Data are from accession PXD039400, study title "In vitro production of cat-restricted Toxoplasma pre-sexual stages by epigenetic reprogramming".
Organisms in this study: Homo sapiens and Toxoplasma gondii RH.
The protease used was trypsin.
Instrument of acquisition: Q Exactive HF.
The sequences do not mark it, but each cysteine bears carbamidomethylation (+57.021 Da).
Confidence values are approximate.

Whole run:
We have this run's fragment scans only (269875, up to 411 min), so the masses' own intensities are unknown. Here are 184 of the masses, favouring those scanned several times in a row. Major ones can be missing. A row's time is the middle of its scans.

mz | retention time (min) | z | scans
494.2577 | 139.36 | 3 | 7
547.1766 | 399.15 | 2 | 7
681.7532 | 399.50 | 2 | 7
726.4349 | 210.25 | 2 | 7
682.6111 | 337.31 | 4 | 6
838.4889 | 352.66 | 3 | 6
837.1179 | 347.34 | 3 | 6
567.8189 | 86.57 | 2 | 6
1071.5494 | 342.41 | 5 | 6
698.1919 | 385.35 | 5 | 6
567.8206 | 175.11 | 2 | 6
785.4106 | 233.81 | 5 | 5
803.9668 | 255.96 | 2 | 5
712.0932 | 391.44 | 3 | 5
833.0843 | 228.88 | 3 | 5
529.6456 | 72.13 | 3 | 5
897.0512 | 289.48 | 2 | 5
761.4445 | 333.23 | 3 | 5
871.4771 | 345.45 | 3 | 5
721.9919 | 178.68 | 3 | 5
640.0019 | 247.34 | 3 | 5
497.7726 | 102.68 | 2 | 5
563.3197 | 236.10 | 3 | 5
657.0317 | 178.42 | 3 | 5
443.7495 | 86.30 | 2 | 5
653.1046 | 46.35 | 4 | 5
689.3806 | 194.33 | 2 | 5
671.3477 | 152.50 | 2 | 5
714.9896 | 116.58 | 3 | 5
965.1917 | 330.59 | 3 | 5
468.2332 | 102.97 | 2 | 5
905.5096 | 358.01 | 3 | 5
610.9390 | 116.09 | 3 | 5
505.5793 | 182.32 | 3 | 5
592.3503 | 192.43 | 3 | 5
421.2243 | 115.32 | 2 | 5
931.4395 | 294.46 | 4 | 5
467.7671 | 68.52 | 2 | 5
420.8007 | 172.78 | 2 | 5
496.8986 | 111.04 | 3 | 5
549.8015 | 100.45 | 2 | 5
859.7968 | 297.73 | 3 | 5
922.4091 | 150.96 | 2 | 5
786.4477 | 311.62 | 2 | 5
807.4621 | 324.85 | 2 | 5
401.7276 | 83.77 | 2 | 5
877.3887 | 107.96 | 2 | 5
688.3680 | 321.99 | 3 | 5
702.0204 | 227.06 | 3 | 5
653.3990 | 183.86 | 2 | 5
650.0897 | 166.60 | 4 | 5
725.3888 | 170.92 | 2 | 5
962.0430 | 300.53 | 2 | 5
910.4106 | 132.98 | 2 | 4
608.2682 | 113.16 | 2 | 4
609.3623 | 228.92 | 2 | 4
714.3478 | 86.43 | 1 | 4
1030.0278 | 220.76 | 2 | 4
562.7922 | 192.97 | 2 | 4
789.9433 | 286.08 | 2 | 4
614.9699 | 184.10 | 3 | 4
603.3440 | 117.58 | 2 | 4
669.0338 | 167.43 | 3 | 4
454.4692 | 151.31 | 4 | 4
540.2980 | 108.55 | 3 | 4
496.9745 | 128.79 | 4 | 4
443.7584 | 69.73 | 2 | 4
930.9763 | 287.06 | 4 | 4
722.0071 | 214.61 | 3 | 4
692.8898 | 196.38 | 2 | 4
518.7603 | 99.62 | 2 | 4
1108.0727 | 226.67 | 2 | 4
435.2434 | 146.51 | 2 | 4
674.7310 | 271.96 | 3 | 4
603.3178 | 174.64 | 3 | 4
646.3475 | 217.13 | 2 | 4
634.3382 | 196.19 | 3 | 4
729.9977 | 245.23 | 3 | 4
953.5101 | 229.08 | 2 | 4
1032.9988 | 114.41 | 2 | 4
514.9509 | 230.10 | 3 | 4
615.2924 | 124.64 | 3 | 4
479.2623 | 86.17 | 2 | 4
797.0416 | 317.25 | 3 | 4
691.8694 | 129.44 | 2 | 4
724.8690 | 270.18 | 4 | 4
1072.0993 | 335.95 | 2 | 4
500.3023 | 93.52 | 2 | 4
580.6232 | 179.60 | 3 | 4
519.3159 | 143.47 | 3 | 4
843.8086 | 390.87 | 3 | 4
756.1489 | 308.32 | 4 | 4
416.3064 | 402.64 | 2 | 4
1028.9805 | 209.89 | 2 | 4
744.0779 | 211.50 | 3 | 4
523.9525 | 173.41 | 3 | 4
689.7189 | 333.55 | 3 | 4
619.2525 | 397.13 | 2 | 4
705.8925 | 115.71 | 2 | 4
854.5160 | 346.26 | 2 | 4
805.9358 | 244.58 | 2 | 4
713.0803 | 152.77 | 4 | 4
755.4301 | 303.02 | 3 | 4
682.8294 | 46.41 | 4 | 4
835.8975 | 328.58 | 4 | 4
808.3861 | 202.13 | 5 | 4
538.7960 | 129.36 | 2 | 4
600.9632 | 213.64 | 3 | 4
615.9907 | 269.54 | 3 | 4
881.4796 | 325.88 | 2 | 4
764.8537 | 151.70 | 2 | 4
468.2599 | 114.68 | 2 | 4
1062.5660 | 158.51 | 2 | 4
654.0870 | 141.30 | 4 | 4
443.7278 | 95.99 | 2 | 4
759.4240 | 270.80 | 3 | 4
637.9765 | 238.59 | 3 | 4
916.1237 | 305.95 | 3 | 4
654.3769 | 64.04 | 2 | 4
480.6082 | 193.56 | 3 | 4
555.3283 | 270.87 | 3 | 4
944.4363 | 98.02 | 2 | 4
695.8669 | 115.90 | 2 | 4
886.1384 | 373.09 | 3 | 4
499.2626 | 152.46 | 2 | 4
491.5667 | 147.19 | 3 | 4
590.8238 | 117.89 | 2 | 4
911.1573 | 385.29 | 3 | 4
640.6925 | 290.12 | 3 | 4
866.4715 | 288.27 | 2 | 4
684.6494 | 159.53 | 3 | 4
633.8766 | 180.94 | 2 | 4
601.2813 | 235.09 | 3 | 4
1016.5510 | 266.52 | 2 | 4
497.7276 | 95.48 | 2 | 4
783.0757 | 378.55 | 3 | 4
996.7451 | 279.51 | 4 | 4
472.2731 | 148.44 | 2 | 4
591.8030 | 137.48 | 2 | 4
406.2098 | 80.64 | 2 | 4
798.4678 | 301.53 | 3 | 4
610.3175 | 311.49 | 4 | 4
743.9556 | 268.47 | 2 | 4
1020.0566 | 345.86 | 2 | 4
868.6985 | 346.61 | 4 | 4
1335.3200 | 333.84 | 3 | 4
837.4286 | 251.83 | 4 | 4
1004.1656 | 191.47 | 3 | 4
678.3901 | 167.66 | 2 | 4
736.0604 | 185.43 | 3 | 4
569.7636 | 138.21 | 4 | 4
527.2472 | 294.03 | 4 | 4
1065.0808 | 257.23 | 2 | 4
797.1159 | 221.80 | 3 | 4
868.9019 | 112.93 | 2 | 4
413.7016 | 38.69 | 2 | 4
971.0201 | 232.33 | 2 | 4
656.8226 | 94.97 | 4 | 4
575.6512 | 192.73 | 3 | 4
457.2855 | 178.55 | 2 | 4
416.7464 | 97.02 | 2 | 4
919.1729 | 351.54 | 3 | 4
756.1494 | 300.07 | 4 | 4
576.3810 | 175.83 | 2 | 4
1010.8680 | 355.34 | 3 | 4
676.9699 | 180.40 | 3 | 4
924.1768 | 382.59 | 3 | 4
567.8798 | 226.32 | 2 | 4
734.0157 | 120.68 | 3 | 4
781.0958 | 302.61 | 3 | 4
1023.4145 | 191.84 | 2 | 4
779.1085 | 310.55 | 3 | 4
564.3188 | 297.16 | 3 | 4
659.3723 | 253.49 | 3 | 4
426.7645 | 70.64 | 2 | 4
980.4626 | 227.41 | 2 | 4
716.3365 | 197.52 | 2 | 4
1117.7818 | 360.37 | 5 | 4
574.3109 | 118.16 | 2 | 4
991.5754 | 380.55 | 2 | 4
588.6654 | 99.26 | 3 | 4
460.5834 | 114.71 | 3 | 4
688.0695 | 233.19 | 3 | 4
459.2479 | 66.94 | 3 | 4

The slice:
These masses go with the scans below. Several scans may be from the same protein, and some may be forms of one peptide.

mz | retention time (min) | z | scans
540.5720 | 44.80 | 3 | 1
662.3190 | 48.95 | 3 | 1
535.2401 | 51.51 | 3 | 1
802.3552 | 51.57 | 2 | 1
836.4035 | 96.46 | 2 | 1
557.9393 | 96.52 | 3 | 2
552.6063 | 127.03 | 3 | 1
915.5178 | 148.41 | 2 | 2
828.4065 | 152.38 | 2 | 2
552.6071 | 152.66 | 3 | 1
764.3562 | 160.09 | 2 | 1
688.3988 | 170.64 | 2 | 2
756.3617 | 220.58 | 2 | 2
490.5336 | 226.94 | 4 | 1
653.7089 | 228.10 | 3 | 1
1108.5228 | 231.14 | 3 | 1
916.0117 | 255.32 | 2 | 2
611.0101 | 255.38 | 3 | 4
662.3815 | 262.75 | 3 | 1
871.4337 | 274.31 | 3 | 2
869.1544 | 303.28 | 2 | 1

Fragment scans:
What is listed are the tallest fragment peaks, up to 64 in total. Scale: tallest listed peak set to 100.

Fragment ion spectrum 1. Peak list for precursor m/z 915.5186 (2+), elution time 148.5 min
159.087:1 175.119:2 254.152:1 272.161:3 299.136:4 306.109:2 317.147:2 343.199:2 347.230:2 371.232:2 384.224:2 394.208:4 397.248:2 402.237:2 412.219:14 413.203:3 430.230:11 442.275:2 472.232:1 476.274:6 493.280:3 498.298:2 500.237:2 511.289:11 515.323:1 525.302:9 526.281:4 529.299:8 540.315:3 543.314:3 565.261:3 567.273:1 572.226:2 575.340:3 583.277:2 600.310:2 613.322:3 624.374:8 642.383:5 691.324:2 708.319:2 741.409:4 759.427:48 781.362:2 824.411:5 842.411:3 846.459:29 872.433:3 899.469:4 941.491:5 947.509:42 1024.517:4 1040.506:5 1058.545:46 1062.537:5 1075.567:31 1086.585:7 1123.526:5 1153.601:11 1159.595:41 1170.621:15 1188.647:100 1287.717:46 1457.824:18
Fragment assignments:
254.152 → b3-H2O
272.161 → b3
299.136 → int. QTS-H2O
317.147 → int. QTS
343.199 → int. LQT
347.230 → y3
371.232 → int. TGLV
402.237 → a5
412.219 → b5-H2O
413.203 → int. PSVE
430.230 → b5
476.274 → y4
515.323 → a6
525.302 → b6-H2O
543.314 → b6
575.340 → y5
613.322 → int. PSVELS
624.374 → b7-H2O
642.383 → b7
741.409 → y7-H2O
759.427 → y7
846.459 → y8
947.509 → y9
1058.545 → y10-NH3
1075.567 → y10
1188.647 → y11
1287.717 → y12
1457.824 → y14
First choice: ISATGLVLQTSPSVELSK
Posterior probability: 99%
Also possible: none found
Source protein: AARP2CN (NUC121) domain-containing protein (BN1205_098870, B6K969, Toxoplasma gondii)

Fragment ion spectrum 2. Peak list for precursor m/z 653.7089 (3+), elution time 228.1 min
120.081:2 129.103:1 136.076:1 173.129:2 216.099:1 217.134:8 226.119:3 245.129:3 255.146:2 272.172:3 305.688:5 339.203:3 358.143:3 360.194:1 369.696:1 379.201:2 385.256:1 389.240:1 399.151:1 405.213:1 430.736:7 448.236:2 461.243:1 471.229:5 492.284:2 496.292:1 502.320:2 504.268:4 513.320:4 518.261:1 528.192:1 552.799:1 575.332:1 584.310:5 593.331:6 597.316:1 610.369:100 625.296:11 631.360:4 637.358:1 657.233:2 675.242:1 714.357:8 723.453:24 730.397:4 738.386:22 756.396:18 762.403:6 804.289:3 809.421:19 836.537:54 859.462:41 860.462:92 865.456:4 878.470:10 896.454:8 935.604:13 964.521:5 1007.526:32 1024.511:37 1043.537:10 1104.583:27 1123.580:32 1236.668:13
Fragment assignments:
120.081 → F immonium
136.076 → Y immonium
216.099 → int. SQ
226.119 → int. PQ
255.146 → y2-NH3
272.172 → y2
305.688 → y5^2
339.203 → int. IPQ
369.696 → b6^2
379.201 → a3
385.256 → y3
405.213 → b7^2
496.292 → y4-NH3
513.320 → y4
610.369 → y5
625.296 → b5
723.453 → y6
738.386 → b6
809.421 → b7
836.537 → y7
896.454 → b8
935.604 → y8
1024.511 → b9
1123.580 → b10
1236.668 → b11
First choice: KYDAFLASQVLIPQIPR
Posterior probability: 99%
Also possible: none found
Source protein: Ribosomal protein (BN1205_030320, B9PZT4, Toxoplasma gondii)

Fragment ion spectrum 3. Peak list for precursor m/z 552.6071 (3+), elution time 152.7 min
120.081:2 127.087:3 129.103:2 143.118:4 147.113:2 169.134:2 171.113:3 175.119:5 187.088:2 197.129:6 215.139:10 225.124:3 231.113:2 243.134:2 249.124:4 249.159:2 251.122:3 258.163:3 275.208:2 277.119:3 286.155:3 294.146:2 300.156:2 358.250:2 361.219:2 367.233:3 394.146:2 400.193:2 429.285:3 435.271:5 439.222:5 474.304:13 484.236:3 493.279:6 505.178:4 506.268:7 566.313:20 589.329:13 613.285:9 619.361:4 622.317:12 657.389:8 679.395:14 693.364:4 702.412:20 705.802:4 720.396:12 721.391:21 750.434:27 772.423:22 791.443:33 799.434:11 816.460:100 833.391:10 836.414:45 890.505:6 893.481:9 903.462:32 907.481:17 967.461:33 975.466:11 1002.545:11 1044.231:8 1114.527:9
Fragment assignments:
120.081 → F immonium
129.103 → y1-H2O
147.113 → y1
215.139 → a2
225.124 → b2-H2O
243.134 → b2
275.208 → y2
300.156 → b3
394.146 → int. FMD
429.285 → y4-CH4SO
484.236 → y8^2
493.279 → y4
613.285 → y10-H2O^2
622.317 → y5
657.389 → y6-CH4SO
721.391 → y6
772.423 → y7-CH4SO
836.414 → y7
903.462 → y8-CH4SO
967.461 → y8
1114.527 → y9
First choice: ELGLEFMDVEAM[Oxidation]KK
Posterior probability: 99%
Also possible: none found
Source protein: Ribosomal protein (BN1205_030320, B9PZT4, Toxoplasma gondii)
Probably mixed in: VWNLDLSVR (2+, m/z 551.31): y1 175.119, b2 286.155, y3 361.219, y4 474.304, y5 589.329, y6 702.412, y7 816.460

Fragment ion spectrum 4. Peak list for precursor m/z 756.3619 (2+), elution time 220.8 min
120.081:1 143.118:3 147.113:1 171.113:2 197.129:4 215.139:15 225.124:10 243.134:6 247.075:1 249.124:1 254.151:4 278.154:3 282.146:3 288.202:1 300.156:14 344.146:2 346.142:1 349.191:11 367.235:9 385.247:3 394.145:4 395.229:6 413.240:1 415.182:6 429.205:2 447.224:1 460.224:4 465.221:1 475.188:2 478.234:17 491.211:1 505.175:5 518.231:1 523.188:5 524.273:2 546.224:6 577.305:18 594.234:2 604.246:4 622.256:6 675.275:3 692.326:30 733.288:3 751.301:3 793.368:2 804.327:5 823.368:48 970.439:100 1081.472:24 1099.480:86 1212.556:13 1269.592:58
Against scan 3, the neutral mass is about 144.09 Da lighter. Shared peaks include scan 3's b2, b3 and y1. Shifted by that mass: scan 3's y4 to 349.191 (y3 here), y5 to 478.234 (y4 here), y6 to 577.305 (y5 here), y7 to 692.326 (y6 here), y8 to 823.368 (y7 here).
Fragment assignments:
120.081 → F immonium
143.118 → int. LG-CO
147.113 → y1
171.113 → int. LG
215.139 → a2
225.124 → b2-H2O
243.134 → b2
247.075 → int. MD
278.154 → y2
282.146 → b3-H2O
300.156 → b3
344.146 → int. DVE
346.142 → int. MDV
349.191 → y3
385.247 → a4
394.145 → int. FMD
395.229 → b4-H2O
413.240 → b4
415.182 → int. DVEA
447.224 → int. GLEF
460.224 → y4-H2O
475.188 → int. MDVE
478.234 → y4
523.188 → int. EFMD
524.273 → b5-H2O
577.305 → y5
692.326 → y6
823.368 → y7
970.439 → y8
1081.472 → y9-H2O
1099.480 → y9
1212.556 → y10
1269.592 → y11
First choice: ELGLEFMDVEAMK
Posterior probability: 99%
Also possible: none found
Source protein: Ribosomal protein (BN1205_030320, B9PZT4, Toxoplasma gondii)

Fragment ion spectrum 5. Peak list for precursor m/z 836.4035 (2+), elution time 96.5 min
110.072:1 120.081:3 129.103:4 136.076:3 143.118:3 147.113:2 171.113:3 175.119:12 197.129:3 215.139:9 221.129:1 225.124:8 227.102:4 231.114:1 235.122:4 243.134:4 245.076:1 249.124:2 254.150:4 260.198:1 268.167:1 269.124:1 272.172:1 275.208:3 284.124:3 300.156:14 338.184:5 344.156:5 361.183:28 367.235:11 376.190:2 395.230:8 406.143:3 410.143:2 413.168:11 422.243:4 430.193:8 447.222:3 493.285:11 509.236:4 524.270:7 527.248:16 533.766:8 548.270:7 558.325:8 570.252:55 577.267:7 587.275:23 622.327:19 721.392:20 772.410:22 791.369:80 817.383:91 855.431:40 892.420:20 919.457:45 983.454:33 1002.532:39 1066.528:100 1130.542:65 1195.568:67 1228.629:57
Against scan 3, this peptide measures about 15.99 Da heavier. Recurring here: scan 3's b2, b3, y1, y2, y4, y5 and y6. Moved by the same mass: scan 3's y8 to 983.454.
Fragment assignments:
120.081 → F immonium
129.103 → y1-H2O
147.113 → y1
215.139 → a2
225.124 → b2-H2O
243.134 → b2
275.208 → y2
300.156 → b3
395.230 → b4-H2O
422.243 → y3
447.222 → int. GLEF
493.285 → y4
524.270 → b5-H2O
558.325 → y5-CH4SO
622.327 → y5
721.392 → y6
919.457 → y8-CH4SO
983.454 → y8
1066.528 → y9-CH4SO
1195.568 → y10-CH4SO
First choice: ELGLEFM[Oxidation]DVEAM[Oxidation]KK
Posterior probability: 99%
Also possible: none found
Source protein: Ribosomal protein (BN1205_030320, B9PZT4, Toxoplasma gondii)

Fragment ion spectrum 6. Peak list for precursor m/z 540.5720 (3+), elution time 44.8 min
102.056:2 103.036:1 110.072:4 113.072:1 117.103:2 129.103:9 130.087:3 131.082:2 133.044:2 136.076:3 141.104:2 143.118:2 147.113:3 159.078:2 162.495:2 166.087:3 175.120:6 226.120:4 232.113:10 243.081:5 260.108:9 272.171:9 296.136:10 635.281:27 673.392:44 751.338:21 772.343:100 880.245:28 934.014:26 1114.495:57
Fragment assignments:
102.056 → E immonium
110.072 → H immonium
129.103 → y1-H2O
130.087 → y1-NH3
133.044 → C(cam) immonium
147.113 → y1
232.113 → a2
260.108 → b2
635.281 → y5
772.343 → y6
1114.495 → y10
First choice: VCVM[Oxidation]GDAVHCEQAK
Posterior probability: 90%
Also possible: none found
Source protein: Ribosomal protein (BN1205_030320, B9PZT4, Toxoplasma gondii)

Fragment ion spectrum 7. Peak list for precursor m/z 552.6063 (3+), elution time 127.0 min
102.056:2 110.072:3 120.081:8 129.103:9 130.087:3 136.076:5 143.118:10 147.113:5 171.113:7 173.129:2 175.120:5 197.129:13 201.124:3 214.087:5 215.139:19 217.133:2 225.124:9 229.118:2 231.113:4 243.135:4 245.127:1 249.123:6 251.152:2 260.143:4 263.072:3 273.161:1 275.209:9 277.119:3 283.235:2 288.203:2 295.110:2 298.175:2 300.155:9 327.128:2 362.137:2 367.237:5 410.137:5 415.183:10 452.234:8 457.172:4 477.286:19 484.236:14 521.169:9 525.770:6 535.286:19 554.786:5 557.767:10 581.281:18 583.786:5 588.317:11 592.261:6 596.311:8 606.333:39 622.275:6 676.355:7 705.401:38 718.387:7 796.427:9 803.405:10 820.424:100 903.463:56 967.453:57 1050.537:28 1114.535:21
Same precursor as scan 3, but 26 min earlier. A modification may sit on another residue here, which would move the fragments between the two sites. Shared peaks include scan 3's b2, b3, y1, y2, y8, y8^2 and y9.
Fragment assignments:
102.056 → a1
120.081 → F immonium
129.103 → y1-H2O
130.087 → y1-NH3
143.118 → int. LG-CO
147.113 → y1
171.113 → int. LG
201.124 → int. VE-CO
215.139 → a2
225.124 → b2-H2O
229.118 → int. VE
243.135 → b2
249.123 → int. EF-CO
260.143 → int. MK
263.072 → int. M[Oxidation]D
275.209 → y2
277.119 → int. EF
295.110 → int. FM[Oxidation]
300.155 → b3
362.137 → int. M[Oxidation]DV
410.137 → int. FM[Oxidation]D
415.183 → int. DVEA
452.234 → y8-CH4SO^2
477.286 → y4
484.236 → y8^2
525.770 → y9-CH4SO^2
557.767 → y9^2
588.317 → y5-H2O
606.333 → y5
705.401 → y6
803.405 → y7-NH3
820.424 → y7
903.463 → y8-CH4SO
967.453 → y8
1050.537 → y9-CH4SO
1114.535 → y9
First choice: ELGLEFM[Oxidation]DVEAMKK
Posterior probability: 99%
Also possible: none found
Source protein: Ribosomal protein (BN1205_030320, B9PZT4, Toxoplasma gondii)

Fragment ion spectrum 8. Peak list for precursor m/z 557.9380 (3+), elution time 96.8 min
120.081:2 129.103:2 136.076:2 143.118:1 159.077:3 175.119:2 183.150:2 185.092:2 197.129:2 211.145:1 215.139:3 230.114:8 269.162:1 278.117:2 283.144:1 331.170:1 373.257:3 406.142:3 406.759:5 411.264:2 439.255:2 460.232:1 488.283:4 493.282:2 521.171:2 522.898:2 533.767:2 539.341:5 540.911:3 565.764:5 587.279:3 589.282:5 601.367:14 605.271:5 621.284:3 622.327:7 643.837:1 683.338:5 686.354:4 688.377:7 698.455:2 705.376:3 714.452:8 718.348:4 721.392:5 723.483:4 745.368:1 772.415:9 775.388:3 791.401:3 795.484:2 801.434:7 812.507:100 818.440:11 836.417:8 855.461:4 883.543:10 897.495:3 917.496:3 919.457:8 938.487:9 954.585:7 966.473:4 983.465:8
The same neutral mass as scan 5, in a different charge state and at about the same time. Shared peaks include that scan's y4, y5, y6 and y8.
Fragment assignments:
120.081 → F immonium
129.103 → y1-H2O
215.139 → a2
493.282 → y4
533.767 → y9-CH4SO^2
565.764 → y9^2
621.284 → y10-H2O^2
622.327 → y5
721.392 → y6
836.417 → y7
919.457 → y8-CH4SO
983.465 → y8
First choice: ELGLEFM[Oxidation]DVEAM[Oxidation]KK
Posterior probability: 90%
Also possible: none found
Source protein: Ribosomal protein (BN1205_030320, B9PZT4, Toxoplasma gondii)

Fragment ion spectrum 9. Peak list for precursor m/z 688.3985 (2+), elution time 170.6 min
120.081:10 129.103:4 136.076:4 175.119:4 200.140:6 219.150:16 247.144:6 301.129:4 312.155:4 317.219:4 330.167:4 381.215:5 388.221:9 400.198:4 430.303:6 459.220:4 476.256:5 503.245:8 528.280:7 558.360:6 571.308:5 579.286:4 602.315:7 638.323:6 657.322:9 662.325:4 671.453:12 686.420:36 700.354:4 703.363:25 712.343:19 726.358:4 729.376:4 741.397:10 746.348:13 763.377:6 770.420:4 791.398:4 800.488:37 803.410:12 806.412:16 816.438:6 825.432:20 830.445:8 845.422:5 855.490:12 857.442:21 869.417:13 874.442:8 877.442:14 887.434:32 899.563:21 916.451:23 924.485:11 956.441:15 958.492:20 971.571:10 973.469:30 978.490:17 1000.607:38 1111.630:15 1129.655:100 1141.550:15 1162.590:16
Fragment assignments:
120.081 → F immonium
129.103 → y1-H2O
219.150 → a2
247.144 → b2
312.155 → int. VET-H2O
317.219 → y3
330.167 → int. VET
430.303 → y4
459.220 → b4-H2O
558.360 → y5
671.453 → y6
800.488 → y7
899.563 → y8
1000.607 → y9
1111.630 → y10-H2O
1129.655 → y10
First choice: FVETVELQIGLK
Posterior probability: 99%
Also possible: none found
Source protein: Ribosomal protein (BN1205_030320, B9PZT4, Toxoplasma gondii)

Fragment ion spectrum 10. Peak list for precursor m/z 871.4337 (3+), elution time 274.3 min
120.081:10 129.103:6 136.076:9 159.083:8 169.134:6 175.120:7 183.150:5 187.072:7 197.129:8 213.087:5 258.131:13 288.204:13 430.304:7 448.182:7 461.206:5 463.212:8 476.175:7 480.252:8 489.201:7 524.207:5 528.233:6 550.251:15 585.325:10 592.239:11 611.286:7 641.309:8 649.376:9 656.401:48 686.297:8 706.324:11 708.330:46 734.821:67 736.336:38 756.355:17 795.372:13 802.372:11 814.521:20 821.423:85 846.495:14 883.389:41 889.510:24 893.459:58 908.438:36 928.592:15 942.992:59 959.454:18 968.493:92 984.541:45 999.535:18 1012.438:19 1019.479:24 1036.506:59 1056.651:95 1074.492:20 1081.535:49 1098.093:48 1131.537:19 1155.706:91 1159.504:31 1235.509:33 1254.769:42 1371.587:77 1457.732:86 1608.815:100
Fragment assignments: no ion series assigned
First choice: unknown
Several fragments fit a peptide of similar m/z: ATYQTM[Oxidation]FPIAPPDFEFWSGGDSK (3+, m/z 870.06): y5 463.212, y6 550.251, y8 883.389, y9 1012.438, y10 1159.504, y12 1371.587

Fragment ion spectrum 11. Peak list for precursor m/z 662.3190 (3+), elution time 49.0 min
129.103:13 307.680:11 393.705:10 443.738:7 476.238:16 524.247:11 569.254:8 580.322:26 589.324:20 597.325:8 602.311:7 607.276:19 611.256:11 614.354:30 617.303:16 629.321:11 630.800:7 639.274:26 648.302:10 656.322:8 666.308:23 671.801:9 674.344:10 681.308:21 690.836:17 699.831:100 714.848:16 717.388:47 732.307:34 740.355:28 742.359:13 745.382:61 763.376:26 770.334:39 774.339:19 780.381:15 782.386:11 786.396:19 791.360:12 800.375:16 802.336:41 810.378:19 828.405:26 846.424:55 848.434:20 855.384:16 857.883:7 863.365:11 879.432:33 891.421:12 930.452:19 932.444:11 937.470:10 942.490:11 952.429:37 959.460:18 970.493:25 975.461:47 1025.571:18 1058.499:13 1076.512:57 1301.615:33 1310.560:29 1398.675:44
Fragment assignments:
129.103 → y1-H2O
476.238 → y4
569.254 → b5-H2O
589.324 → y5
656.322 → parent-H2O^3
666.308 → b6-H2O
690.836 → y12-H2O^2
699.831 → y12^2
717.388 → y6
763.376 → b7-H2O
828.405 → y14^2
846.424 → y7
891.421 → b8-H2O
975.461 → y8
1058.499 → y9-H2O
1076.512 → y9
1301.615 → y11
1398.675 → y12
First choice: EAEEKPPQTEEQIEEAK
Posterior probability: 99%
Also possible: none found
Source protein: AARP2CN (NUC121) domain-containing protein (BN1205_098870, B6K969, Toxoplasma gondii)

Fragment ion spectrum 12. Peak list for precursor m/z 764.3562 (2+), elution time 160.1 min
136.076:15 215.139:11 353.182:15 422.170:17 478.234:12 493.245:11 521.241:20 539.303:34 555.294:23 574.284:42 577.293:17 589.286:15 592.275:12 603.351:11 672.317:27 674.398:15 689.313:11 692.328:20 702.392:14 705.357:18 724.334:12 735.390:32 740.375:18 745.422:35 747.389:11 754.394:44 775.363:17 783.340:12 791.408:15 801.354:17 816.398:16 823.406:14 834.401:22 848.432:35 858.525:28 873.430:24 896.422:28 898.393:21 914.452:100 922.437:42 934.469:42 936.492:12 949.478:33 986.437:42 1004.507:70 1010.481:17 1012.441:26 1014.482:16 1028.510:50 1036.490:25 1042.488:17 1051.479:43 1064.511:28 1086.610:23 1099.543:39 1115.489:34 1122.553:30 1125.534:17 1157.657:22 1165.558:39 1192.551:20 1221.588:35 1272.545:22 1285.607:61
Against scan 4, this peptide measures about 15.99 Da heavier. Recurring here: scan 4's y4, y5 and y6. Moved by the same mass: scan 4's y8 to 986.437, y9 to 1115.489.
Fragment assignments:
215.139 → a2
478.234 → y4
577.293 → y5
692.328 → y6
775.363 → y7-CH4SO
922.437 → y8-CH4SO
986.437 → y8
1051.479 → y9-CH4SO
1115.489 → y9
1221.588 → y11-CH4SO
First choice: ELGLEFM[Oxidation]DVEAMK
Posterior probability: 90%
Also possible: none found
Source protein: Ribosomal protein (BN1205_030320, B9PZT4, Toxoplasma gondii)

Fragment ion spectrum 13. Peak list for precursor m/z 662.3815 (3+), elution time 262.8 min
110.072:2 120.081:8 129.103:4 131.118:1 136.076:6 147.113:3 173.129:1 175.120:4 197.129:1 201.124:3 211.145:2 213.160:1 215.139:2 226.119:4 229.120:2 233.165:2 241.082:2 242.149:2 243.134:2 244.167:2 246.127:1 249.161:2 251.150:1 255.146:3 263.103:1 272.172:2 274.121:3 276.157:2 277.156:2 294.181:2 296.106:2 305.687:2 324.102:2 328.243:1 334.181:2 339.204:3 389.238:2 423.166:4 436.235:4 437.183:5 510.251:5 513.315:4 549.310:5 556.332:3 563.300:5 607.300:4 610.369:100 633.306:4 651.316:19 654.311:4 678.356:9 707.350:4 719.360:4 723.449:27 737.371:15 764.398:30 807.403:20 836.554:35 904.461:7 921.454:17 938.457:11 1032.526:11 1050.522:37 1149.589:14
Fragment assignments:
120.081 → F immonium
136.076 → Y immonium
175.120 → y1
211.145 → int. IP
213.160 → int. VL
226.119 → int. PQ
242.149 → int. QI
255.146 → y2-NH3
272.172 → y2
305.687 → y5^2
339.204 → int. IPQ
513.315 → y4
610.369 → y5
633.306 → b5-H2O
651.316 → b5
723.449 → y6
764.398 → b6
904.461 → b8-H2O
1032.526 → b9-H2O
1050.522 → b9
1149.589 → b10
First choice: [Delta:H(2)C(2)]-KYDAFLASQVLIPQIPR
Posterior probability: 25%
Also possible: none found
Source protein: Ribosomal protein (BN1205_030320, B9PZT4, Toxoplasma gondii), if the peptide is right

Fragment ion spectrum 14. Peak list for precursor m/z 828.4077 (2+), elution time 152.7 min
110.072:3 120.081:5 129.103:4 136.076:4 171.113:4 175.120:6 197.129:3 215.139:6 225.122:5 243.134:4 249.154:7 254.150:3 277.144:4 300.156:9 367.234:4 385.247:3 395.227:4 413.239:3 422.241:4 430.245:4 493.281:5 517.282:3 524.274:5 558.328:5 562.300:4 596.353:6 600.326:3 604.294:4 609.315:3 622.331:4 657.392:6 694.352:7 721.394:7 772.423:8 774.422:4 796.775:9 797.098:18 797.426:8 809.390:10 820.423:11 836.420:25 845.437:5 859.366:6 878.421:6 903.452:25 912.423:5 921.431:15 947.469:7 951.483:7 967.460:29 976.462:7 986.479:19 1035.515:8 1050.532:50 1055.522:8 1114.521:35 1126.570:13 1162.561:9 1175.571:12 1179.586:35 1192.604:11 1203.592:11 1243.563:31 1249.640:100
Same neutral mass as scan 3, in a different charge state and at about the same time. Shared peaks include scan 3's b2, b3, y4, y5, y6, y7, y8 and y9.
Fragment assignments:
120.081 → F immonium
129.103 → y1-H2O
215.139 → a2
225.122 → b2-H2O
243.134 → b2
300.156 → b3
385.247 → a4
395.227 → b4-H2O
413.239 → b4
422.241 → y3
493.281 → y4
524.274 → b5-H2O
558.328 → y5-CH4SO
622.331 → y5
657.392 → y6-CH4SO
721.394 → y6
772.423 → y7-CH4SO
836.420 → y7
967.460 → y8
1050.532 → y9-CH4SO
1114.521 → y9
1243.563 → y10
First choice: ELGLEFMDVEAM[Oxidation]KK
Posterior probability: 99%
Also possible: none found
Source protein: Ribosomal protein (BN1205_030320, B9PZT4, Toxoplasma gondii)

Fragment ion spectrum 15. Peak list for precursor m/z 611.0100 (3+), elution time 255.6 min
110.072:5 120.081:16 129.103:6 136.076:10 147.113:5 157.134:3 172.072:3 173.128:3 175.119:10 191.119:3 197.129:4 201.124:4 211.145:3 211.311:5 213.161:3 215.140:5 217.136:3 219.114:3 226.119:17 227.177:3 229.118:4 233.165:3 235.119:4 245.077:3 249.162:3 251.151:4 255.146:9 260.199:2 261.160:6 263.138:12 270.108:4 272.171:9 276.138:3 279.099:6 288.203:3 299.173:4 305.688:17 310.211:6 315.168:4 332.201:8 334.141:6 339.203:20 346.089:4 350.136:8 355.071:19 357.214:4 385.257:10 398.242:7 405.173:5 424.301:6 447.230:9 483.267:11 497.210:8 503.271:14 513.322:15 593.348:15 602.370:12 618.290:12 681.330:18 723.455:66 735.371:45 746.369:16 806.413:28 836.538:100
Against scan 2, the neutral mass is about 128.10 Da lighter. Shared peaks include that scan's y2, y3, y4, y5^2, y6 and y7. Moved by the same mass: scan 2's b5 to 497.210 (b4 here), b7 to 681.330 (b6 here).
Fragment assignments:
120.081 → F immonium
136.076 → Y immonium
175.119 → y1
191.119 → int. AF-CO
211.145 → int. IP
213.161 → int. VL
219.114 → int. AF
226.119 → int. PQ
227.177 → int. LI
233.165 → int. FL-CO
255.146 → y2-NH3
261.160 → int. FL
272.171 → y2
279.099 → b2
305.688 → y5^2
315.168 → int. SQV
334.141 → int. DAF
339.203 → int. IPQ
350.136 → b3
385.257 → y3
497.210 → b4
513.322 → y4
593.348 → y5-NH3
602.370 → y11-H2O^2
681.330 → b6
723.455 → y6
836.538 → y7
First choice: YDAFLASQVLIPQIPR
Posterior probability: 99%
Also possible: none found
Source protein: Ribosomal protein (BN1205_030320, B9PZT4, Toxoplasma gondii)

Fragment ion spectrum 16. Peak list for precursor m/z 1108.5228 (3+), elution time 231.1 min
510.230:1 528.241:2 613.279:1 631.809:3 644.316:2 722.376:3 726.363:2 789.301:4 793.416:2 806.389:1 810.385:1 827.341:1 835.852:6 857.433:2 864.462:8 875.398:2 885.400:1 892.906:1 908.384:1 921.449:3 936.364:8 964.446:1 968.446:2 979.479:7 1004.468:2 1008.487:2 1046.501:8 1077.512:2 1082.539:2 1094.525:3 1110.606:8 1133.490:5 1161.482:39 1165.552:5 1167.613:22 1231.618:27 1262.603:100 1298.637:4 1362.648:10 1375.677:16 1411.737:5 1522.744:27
Fragment assignments:
528.241 → int. PNSQT
631.809 → y12^2
722.376 → y6
789.301 → b7
793.416 → y7
835.852 → b15-H2O^2
864.462 → y8
892.906 → b16-NH3^2
936.364 → b8
979.479 → y9
1094.525 → y10
1133.490 → a10
1161.482 → b10
1165.552 → y11
1262.603 → y12
1375.677 → y13
1522.744 → y14
First choice: SGEEDDRFPQPNSQTIFLPADDAAALEFSR
Posterior probability: 90%
Also possible: none found
Source protein: EREBP-4 family protein (TGVEG_315980, A0A125YFU0, Toxoplasma gondii)

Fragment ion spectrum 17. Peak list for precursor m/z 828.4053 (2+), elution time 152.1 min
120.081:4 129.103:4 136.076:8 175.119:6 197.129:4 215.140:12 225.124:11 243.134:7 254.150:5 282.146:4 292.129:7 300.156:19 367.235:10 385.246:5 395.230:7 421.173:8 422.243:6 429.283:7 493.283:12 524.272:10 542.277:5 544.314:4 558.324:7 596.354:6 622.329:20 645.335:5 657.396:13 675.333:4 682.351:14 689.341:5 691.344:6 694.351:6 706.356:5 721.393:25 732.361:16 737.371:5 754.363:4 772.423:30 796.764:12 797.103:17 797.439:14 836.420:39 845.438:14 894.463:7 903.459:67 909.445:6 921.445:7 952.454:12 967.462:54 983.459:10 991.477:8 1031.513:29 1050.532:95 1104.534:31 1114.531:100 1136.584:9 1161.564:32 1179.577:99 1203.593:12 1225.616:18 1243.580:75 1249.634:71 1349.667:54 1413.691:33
Same neutral mass as scan 7, at another charge, but 25 min later. A modification may sit on another residue here, which would move the fragments between the two sites. Recurring here: that scan's b2, b3, y8 and y9.
Fragment assignments:
120.081 → F immonium
129.103 → y1-H2O
215.140 → a2
225.124 → b2-H2O
243.134 → b2
282.146 → b3-H2O
300.156 → b3
395.230 → b4-H2O
422.243 → y3
429.283 → y4-CH4SO
493.283 → y4
524.272 → b5-H2O
542.277 → b5
558.324 → y5-CH4SO
622.329 → y5
657.396 → y6-CH4SO
689.341 → b6
721.393 → y6
772.423 → y7-CH4SO
836.420 → y7
903.459 → y8-CH4SO
967.462 → y8
1050.532 → y9-CH4SO
1114.531 → y9
1179.577 → y10-CH4SO
1243.580 → y10
1413.691 → y12
First choice: ELGLEFMDVEAM[Oxidation]KK
Posterior probability: 99%
Also possible: none found
Source protein: Ribosomal protein (BN1205_030320, B9PZT4, Toxoplasma gondii)

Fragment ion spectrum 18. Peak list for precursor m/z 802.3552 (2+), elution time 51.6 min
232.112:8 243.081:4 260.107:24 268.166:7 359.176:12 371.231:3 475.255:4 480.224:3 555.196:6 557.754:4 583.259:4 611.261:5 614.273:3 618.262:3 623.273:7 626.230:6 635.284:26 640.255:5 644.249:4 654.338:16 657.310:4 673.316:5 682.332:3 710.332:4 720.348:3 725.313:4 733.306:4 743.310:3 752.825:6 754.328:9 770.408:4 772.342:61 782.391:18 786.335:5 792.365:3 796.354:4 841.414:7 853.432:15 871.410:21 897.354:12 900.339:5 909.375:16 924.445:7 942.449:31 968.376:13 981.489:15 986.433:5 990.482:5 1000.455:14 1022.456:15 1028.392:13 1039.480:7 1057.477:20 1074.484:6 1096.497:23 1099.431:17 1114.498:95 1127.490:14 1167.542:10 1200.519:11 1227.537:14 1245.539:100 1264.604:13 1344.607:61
Against scan 6, this peptide measures about 16.00 Da lighter. The peaks in common include that scan's b2, y5, y6 and y10.
Fragment assignments:
232.112 → a2
260.107 → b2
359.176 → b3
475.255 → y4
555.196 → int. HCEQ
557.754 → y10^2
614.273 → y11-H2O^2
618.262 → y5-NH3
623.273 → y11^2
635.284 → y5
644.249 → b6-H2O
733.306 → b7
752.825 → y13^2
754.328 → y6-H2O
772.342 → y6
871.410 → y7
924.445 → y8-H2O
942.449 → y8
1057.477 → y9
1096.497 → y10-H2O
1114.498 → y10
1227.537 → y11-H2O
1245.539 → y11
1344.607 → y12
First choice: VCVMGDAVHCEQAK
Posterior probability: 99%
Also possible: none found
Source protein: Ribosomal protein (BN1205_030320, B9PZT4, Toxoplasma gondii)

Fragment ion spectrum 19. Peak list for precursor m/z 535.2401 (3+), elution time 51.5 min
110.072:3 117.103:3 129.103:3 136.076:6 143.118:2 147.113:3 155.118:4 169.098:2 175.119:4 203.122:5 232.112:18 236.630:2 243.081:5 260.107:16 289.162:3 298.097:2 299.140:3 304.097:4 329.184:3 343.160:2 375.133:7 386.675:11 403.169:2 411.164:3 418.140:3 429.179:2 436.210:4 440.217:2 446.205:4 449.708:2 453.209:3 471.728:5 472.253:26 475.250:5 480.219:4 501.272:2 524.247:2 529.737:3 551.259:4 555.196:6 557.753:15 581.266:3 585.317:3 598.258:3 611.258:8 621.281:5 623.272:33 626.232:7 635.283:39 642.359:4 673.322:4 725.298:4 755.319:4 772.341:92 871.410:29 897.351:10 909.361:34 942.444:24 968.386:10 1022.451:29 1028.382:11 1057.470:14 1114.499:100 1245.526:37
The same neutral mass as scan 18, in a different charge state and at about the same time. The peaks in common include that scan's y6, y7, y8, y9, y10, y10^2, y11 and y11^2.
Fragment assignments:
110.072 → H immonium
129.103 → y1-H2O
147.113 → y1
232.112 → a2
260.107 → b2
298.097 → int. HC
304.097 → int. MGD
329.184 → y3-NH3
343.160 → int. GDAV
375.133 → int. MGDA
386.675 → y6^2
418.140 → int. CEQ
436.210 → y7^2
471.728 → y8^2
475.250 → y4
555.196 → int. HCEQ
557.753 → y10^2
623.272 → y11^2
635.283 → y5
755.319 → y6-NH3
772.341 → y6
871.410 → y7
942.444 → y8
1057.470 → y9
1114.499 → y10
1245.526 → y11
First choice: VCVMGDAVHCEQAK
Posterior probability: 99%
Also possible: none found
Source protein: Ribosomal protein (BN1205_030320, B9PZT4, Toxoplasma gondii)

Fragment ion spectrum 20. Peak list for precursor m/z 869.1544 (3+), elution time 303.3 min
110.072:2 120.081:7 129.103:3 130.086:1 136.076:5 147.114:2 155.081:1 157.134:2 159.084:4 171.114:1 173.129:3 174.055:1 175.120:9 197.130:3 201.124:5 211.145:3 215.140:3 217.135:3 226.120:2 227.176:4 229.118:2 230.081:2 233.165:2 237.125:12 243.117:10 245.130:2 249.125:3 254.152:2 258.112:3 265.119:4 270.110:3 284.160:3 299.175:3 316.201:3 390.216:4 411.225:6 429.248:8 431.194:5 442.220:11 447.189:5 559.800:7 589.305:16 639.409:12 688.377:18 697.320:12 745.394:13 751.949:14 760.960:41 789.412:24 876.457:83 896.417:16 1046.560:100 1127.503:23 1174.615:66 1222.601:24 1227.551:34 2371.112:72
Fragment assignments:
157.134 → a2
171.114 → int. GI
173.129 → int. TV-CO
175.120 → y1
197.130 → int. PV
201.124 → int. TV
211.145 → int. PI
226.120 → int. QP
227.176 → int. IL
299.175 → b3
390.216 → y3
411.225 → int. PVVD
589.305 → y5
688.377 → y6
789.412 → y7
876.457 → y8
1046.560 → y10
1174.615 → y11
First choice: ALNQPILPVVDATVQGISTVAQSQR
Posterior probability: 90%
Also possible: none found
Source protein: Zinc finger (CCCH type) motif-containing protein (BN1205_057040, V4Z4H6, Toxoplasma gondii)

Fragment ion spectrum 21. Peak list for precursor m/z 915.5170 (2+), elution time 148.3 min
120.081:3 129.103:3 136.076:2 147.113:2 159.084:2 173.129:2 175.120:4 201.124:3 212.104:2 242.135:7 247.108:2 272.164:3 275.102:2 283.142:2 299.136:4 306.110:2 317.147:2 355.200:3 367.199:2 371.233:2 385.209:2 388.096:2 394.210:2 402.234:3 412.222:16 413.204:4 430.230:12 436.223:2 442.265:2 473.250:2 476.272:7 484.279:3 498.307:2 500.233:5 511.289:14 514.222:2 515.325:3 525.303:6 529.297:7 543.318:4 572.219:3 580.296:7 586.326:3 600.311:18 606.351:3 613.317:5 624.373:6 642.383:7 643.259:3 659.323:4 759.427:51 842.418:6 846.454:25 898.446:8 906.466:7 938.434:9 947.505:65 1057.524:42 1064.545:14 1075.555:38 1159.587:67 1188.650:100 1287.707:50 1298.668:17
The same precursor as scan 1 and at about the same time. Recurring here: that scan's b7, y4, y7, y8, y9, y10, y11 and y12.
Fragment assignments:
129.103 → y1-H2O
147.113 → y1
173.129 → a2
201.124 → b2
272.164 → b3
299.136 → int. QTS-H2O
317.147 → int. QTS
355.200 → b4-H2O
402.234 → a5
412.222 → b5-H2O
413.204 → int. PSVE
430.230 → b5
442.265 → int. VLQT
476.272 → y4
525.303 → b6-H2O
543.318 → b6
613.317 → int. PSVELS
624.373 → b7-H2O
642.383 → b7
759.427 → y7
846.454 → y8
947.505 → y9
1075.555 → y10
1188.650 → y11
1287.707 → y12
First choice: ISATGLVLQTSPSVELSK
Posterior probability: 99%
Also possible: none found
Source protein: AARP2CN (NUC121) domain-containing protein (BN1205_098870, B6K969, Toxoplasma gondii)

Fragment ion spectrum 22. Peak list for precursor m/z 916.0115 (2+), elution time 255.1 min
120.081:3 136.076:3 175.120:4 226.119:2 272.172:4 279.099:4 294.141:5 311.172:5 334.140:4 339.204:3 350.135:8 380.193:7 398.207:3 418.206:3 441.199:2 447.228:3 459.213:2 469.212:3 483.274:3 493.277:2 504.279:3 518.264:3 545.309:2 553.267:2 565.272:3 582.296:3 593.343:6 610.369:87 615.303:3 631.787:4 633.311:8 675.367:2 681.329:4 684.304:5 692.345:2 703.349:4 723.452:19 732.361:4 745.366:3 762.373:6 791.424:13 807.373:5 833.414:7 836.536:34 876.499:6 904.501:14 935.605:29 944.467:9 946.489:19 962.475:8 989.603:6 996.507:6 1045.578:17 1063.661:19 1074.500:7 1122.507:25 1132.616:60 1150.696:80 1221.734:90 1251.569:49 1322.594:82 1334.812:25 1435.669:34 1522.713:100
Same neutral mass as scan 15, in a different charge state. The peaks in common include that scan's b2, b3, b6, y1, y2, y6 and y7.
Fragment assignments:
120.081 → F immonium
136.076 → Y immonium
175.120 → y1
226.119 → int. PQ
272.172 → y2
279.099 → b2
334.140 → int. DAF
339.204 → int. IPQ
350.135 → b3
447.228 → int. DAFL
593.343 → y5-NH3
610.369 → y5
681.329 → b6
723.452 → y6
836.536 → y7
935.605 → y8
1063.661 → y9
1150.696 → y10
1221.734 → y11
1334.812 → y12
First choice: YDAFLASQVLIPQIPR
Posterior probability: 99%
Also possible: none found
Source protein: Ribosomal protein (BN1205_030320, B9PZT4, Toxoplasma gondii)
Probably mixed in: NPVSIAECSLEELTDR (2+, m/z 916.95): b3 311.172, y4 504.279, y8 962.475, y9 1122.507, y11 1322.594, y12 1435.669, y13 1522.713

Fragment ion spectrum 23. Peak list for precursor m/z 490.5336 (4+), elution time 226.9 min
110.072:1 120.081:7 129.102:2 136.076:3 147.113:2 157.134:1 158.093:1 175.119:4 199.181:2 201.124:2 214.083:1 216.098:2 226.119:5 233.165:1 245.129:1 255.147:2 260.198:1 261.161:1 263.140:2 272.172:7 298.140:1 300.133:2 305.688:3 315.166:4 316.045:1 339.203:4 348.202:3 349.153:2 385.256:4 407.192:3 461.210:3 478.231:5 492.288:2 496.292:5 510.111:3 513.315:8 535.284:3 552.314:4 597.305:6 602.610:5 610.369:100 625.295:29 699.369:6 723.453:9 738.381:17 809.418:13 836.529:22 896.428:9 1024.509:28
Same neutral mass as scan 2, at another charge. Shared peaks include that scan's b9, y2, y3, y4, y5, y5^2, y6 and y7.
Fragment assignments:
120.081 → F immonium
136.076 → Y immonium
158.093 → y1-NH3
175.119 → y1
216.098 → int. SQ
226.119 → int. PQ
233.165 → int. FL-CO
255.147 → y2-NH3
261.161 → int. FL
272.172 → y2
305.688 → y5^2
315.166 → int. SQV
339.203 → int. IPQ
385.256 → y3
407.192 → b3
478.231 → b4
496.292 → y4-NH3
513.315 → y4
597.305 → a5
610.369 → y5
625.295 → b5
723.453 → y6
738.381 → b6
809.418 → b7
836.529 → y7
1024.509 → b9
First choice: KYDAFLASQVLIPQIPR
Posterior probability: 99%
Also possible: none found
Source protein: Ribosomal protein (BN1205_030320, B9PZT4, Toxoplasma gondii)

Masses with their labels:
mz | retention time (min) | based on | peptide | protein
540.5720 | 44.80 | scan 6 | VCVM[Oxidation]GDAVHCEQAK | Ribosomal protein (B9PZT4)
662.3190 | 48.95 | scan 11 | EAEEKPPQTEEQIEEAK | AARP2CN (NUC121) domain-containing protein (B6K969)
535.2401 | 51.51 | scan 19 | VCVMGDAVHCEQAK | Ribosomal protein (B9PZT4)
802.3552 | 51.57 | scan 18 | VCVMGDAVHCEQAK | Ribosomal protein (B9PZT4)
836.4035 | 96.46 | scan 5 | ELGLEFM[Oxidation]DVEAM[Oxidation]KK | Ribosomal protein (B9PZT4)
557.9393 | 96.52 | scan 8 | ELGLEFM[Oxidation]DVEAM[Oxidation]KK | Ribosomal protein (B9PZT4)
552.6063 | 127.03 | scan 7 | ELGLEFM[Oxidation]DVEAMKK | Ribosomal protein (B9PZT4)
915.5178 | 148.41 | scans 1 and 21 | ISATGLVLQTSPSVELSK | AARP2CN (NUC121) domain-containing protein (B6K969)
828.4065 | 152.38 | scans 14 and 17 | ELGLEFMDVEAM[Oxidation]KK | Ribosomal protein (B9PZT4)
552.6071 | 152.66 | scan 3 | ELGLEFMDVEAM[Oxidation]KK | Ribosomal protein (B9PZT4)
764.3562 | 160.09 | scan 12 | ELGLEFM[Oxidation]DVEAMK | Ribosomal protein (B9PZT4)
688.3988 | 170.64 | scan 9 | FVETVELQIGLK | Ribosomal protein (B9PZT4)
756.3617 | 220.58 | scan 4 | ELGLEFMDVEAMK | Ribosomal protein (B9PZT4)
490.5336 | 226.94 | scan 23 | KYDAFLASQVLIPQIPR | Ribosomal protein (B9PZT4)
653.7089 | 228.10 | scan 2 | KYDAFLASQVLIPQIPR | Ribosomal protein (B9PZT4)
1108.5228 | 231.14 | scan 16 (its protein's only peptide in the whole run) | SGEEDDRFPQPNSQTIFLPADDAAALEFSR | EREBP-4 family protein (A0A125YFU0) (rests on one peptide)
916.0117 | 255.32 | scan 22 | YDAFLASQVLIPQIPR | Ribosomal protein (B9PZT4)
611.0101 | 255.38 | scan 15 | YDAFLASQVLIPQIPR | Ribosomal protein (B9PZT4)
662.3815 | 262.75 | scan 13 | [Delta:H(2)C(2)]-KYDAFLASQVLIPQIPR (only a guess) | Ribosomal protein (B9PZT4), if the peptide is right
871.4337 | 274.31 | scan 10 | not assigned | -
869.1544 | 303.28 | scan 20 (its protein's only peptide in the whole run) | ALNQPILPVVDATVQGISTVAQSQR | Zinc finger (CCCH type) motif-containing protein (V4Z4H6) (rests on one peptide)

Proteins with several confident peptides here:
- Scans 1, 11 and 21: 2 peptides of AARP2CN (NUC121) domain-containing protein (BN1205_098870, B6K969, Toxoplasma gondii). These scans cover residues 796-812 and 982-999 of its 1267 residues.
- Scans 2, 3, 4, 5, 6, 7, 8, 9, 12, 14, 15, 17, 18, 19, 22 and 23: 6 peptides of Ribosomal protein (BN1205_030320, B9PZT4, Toxoplasma gondii). These scans cover residues 27-38, 64-91 and 105-121 of its 217 residues. Scan 13 may belong here too.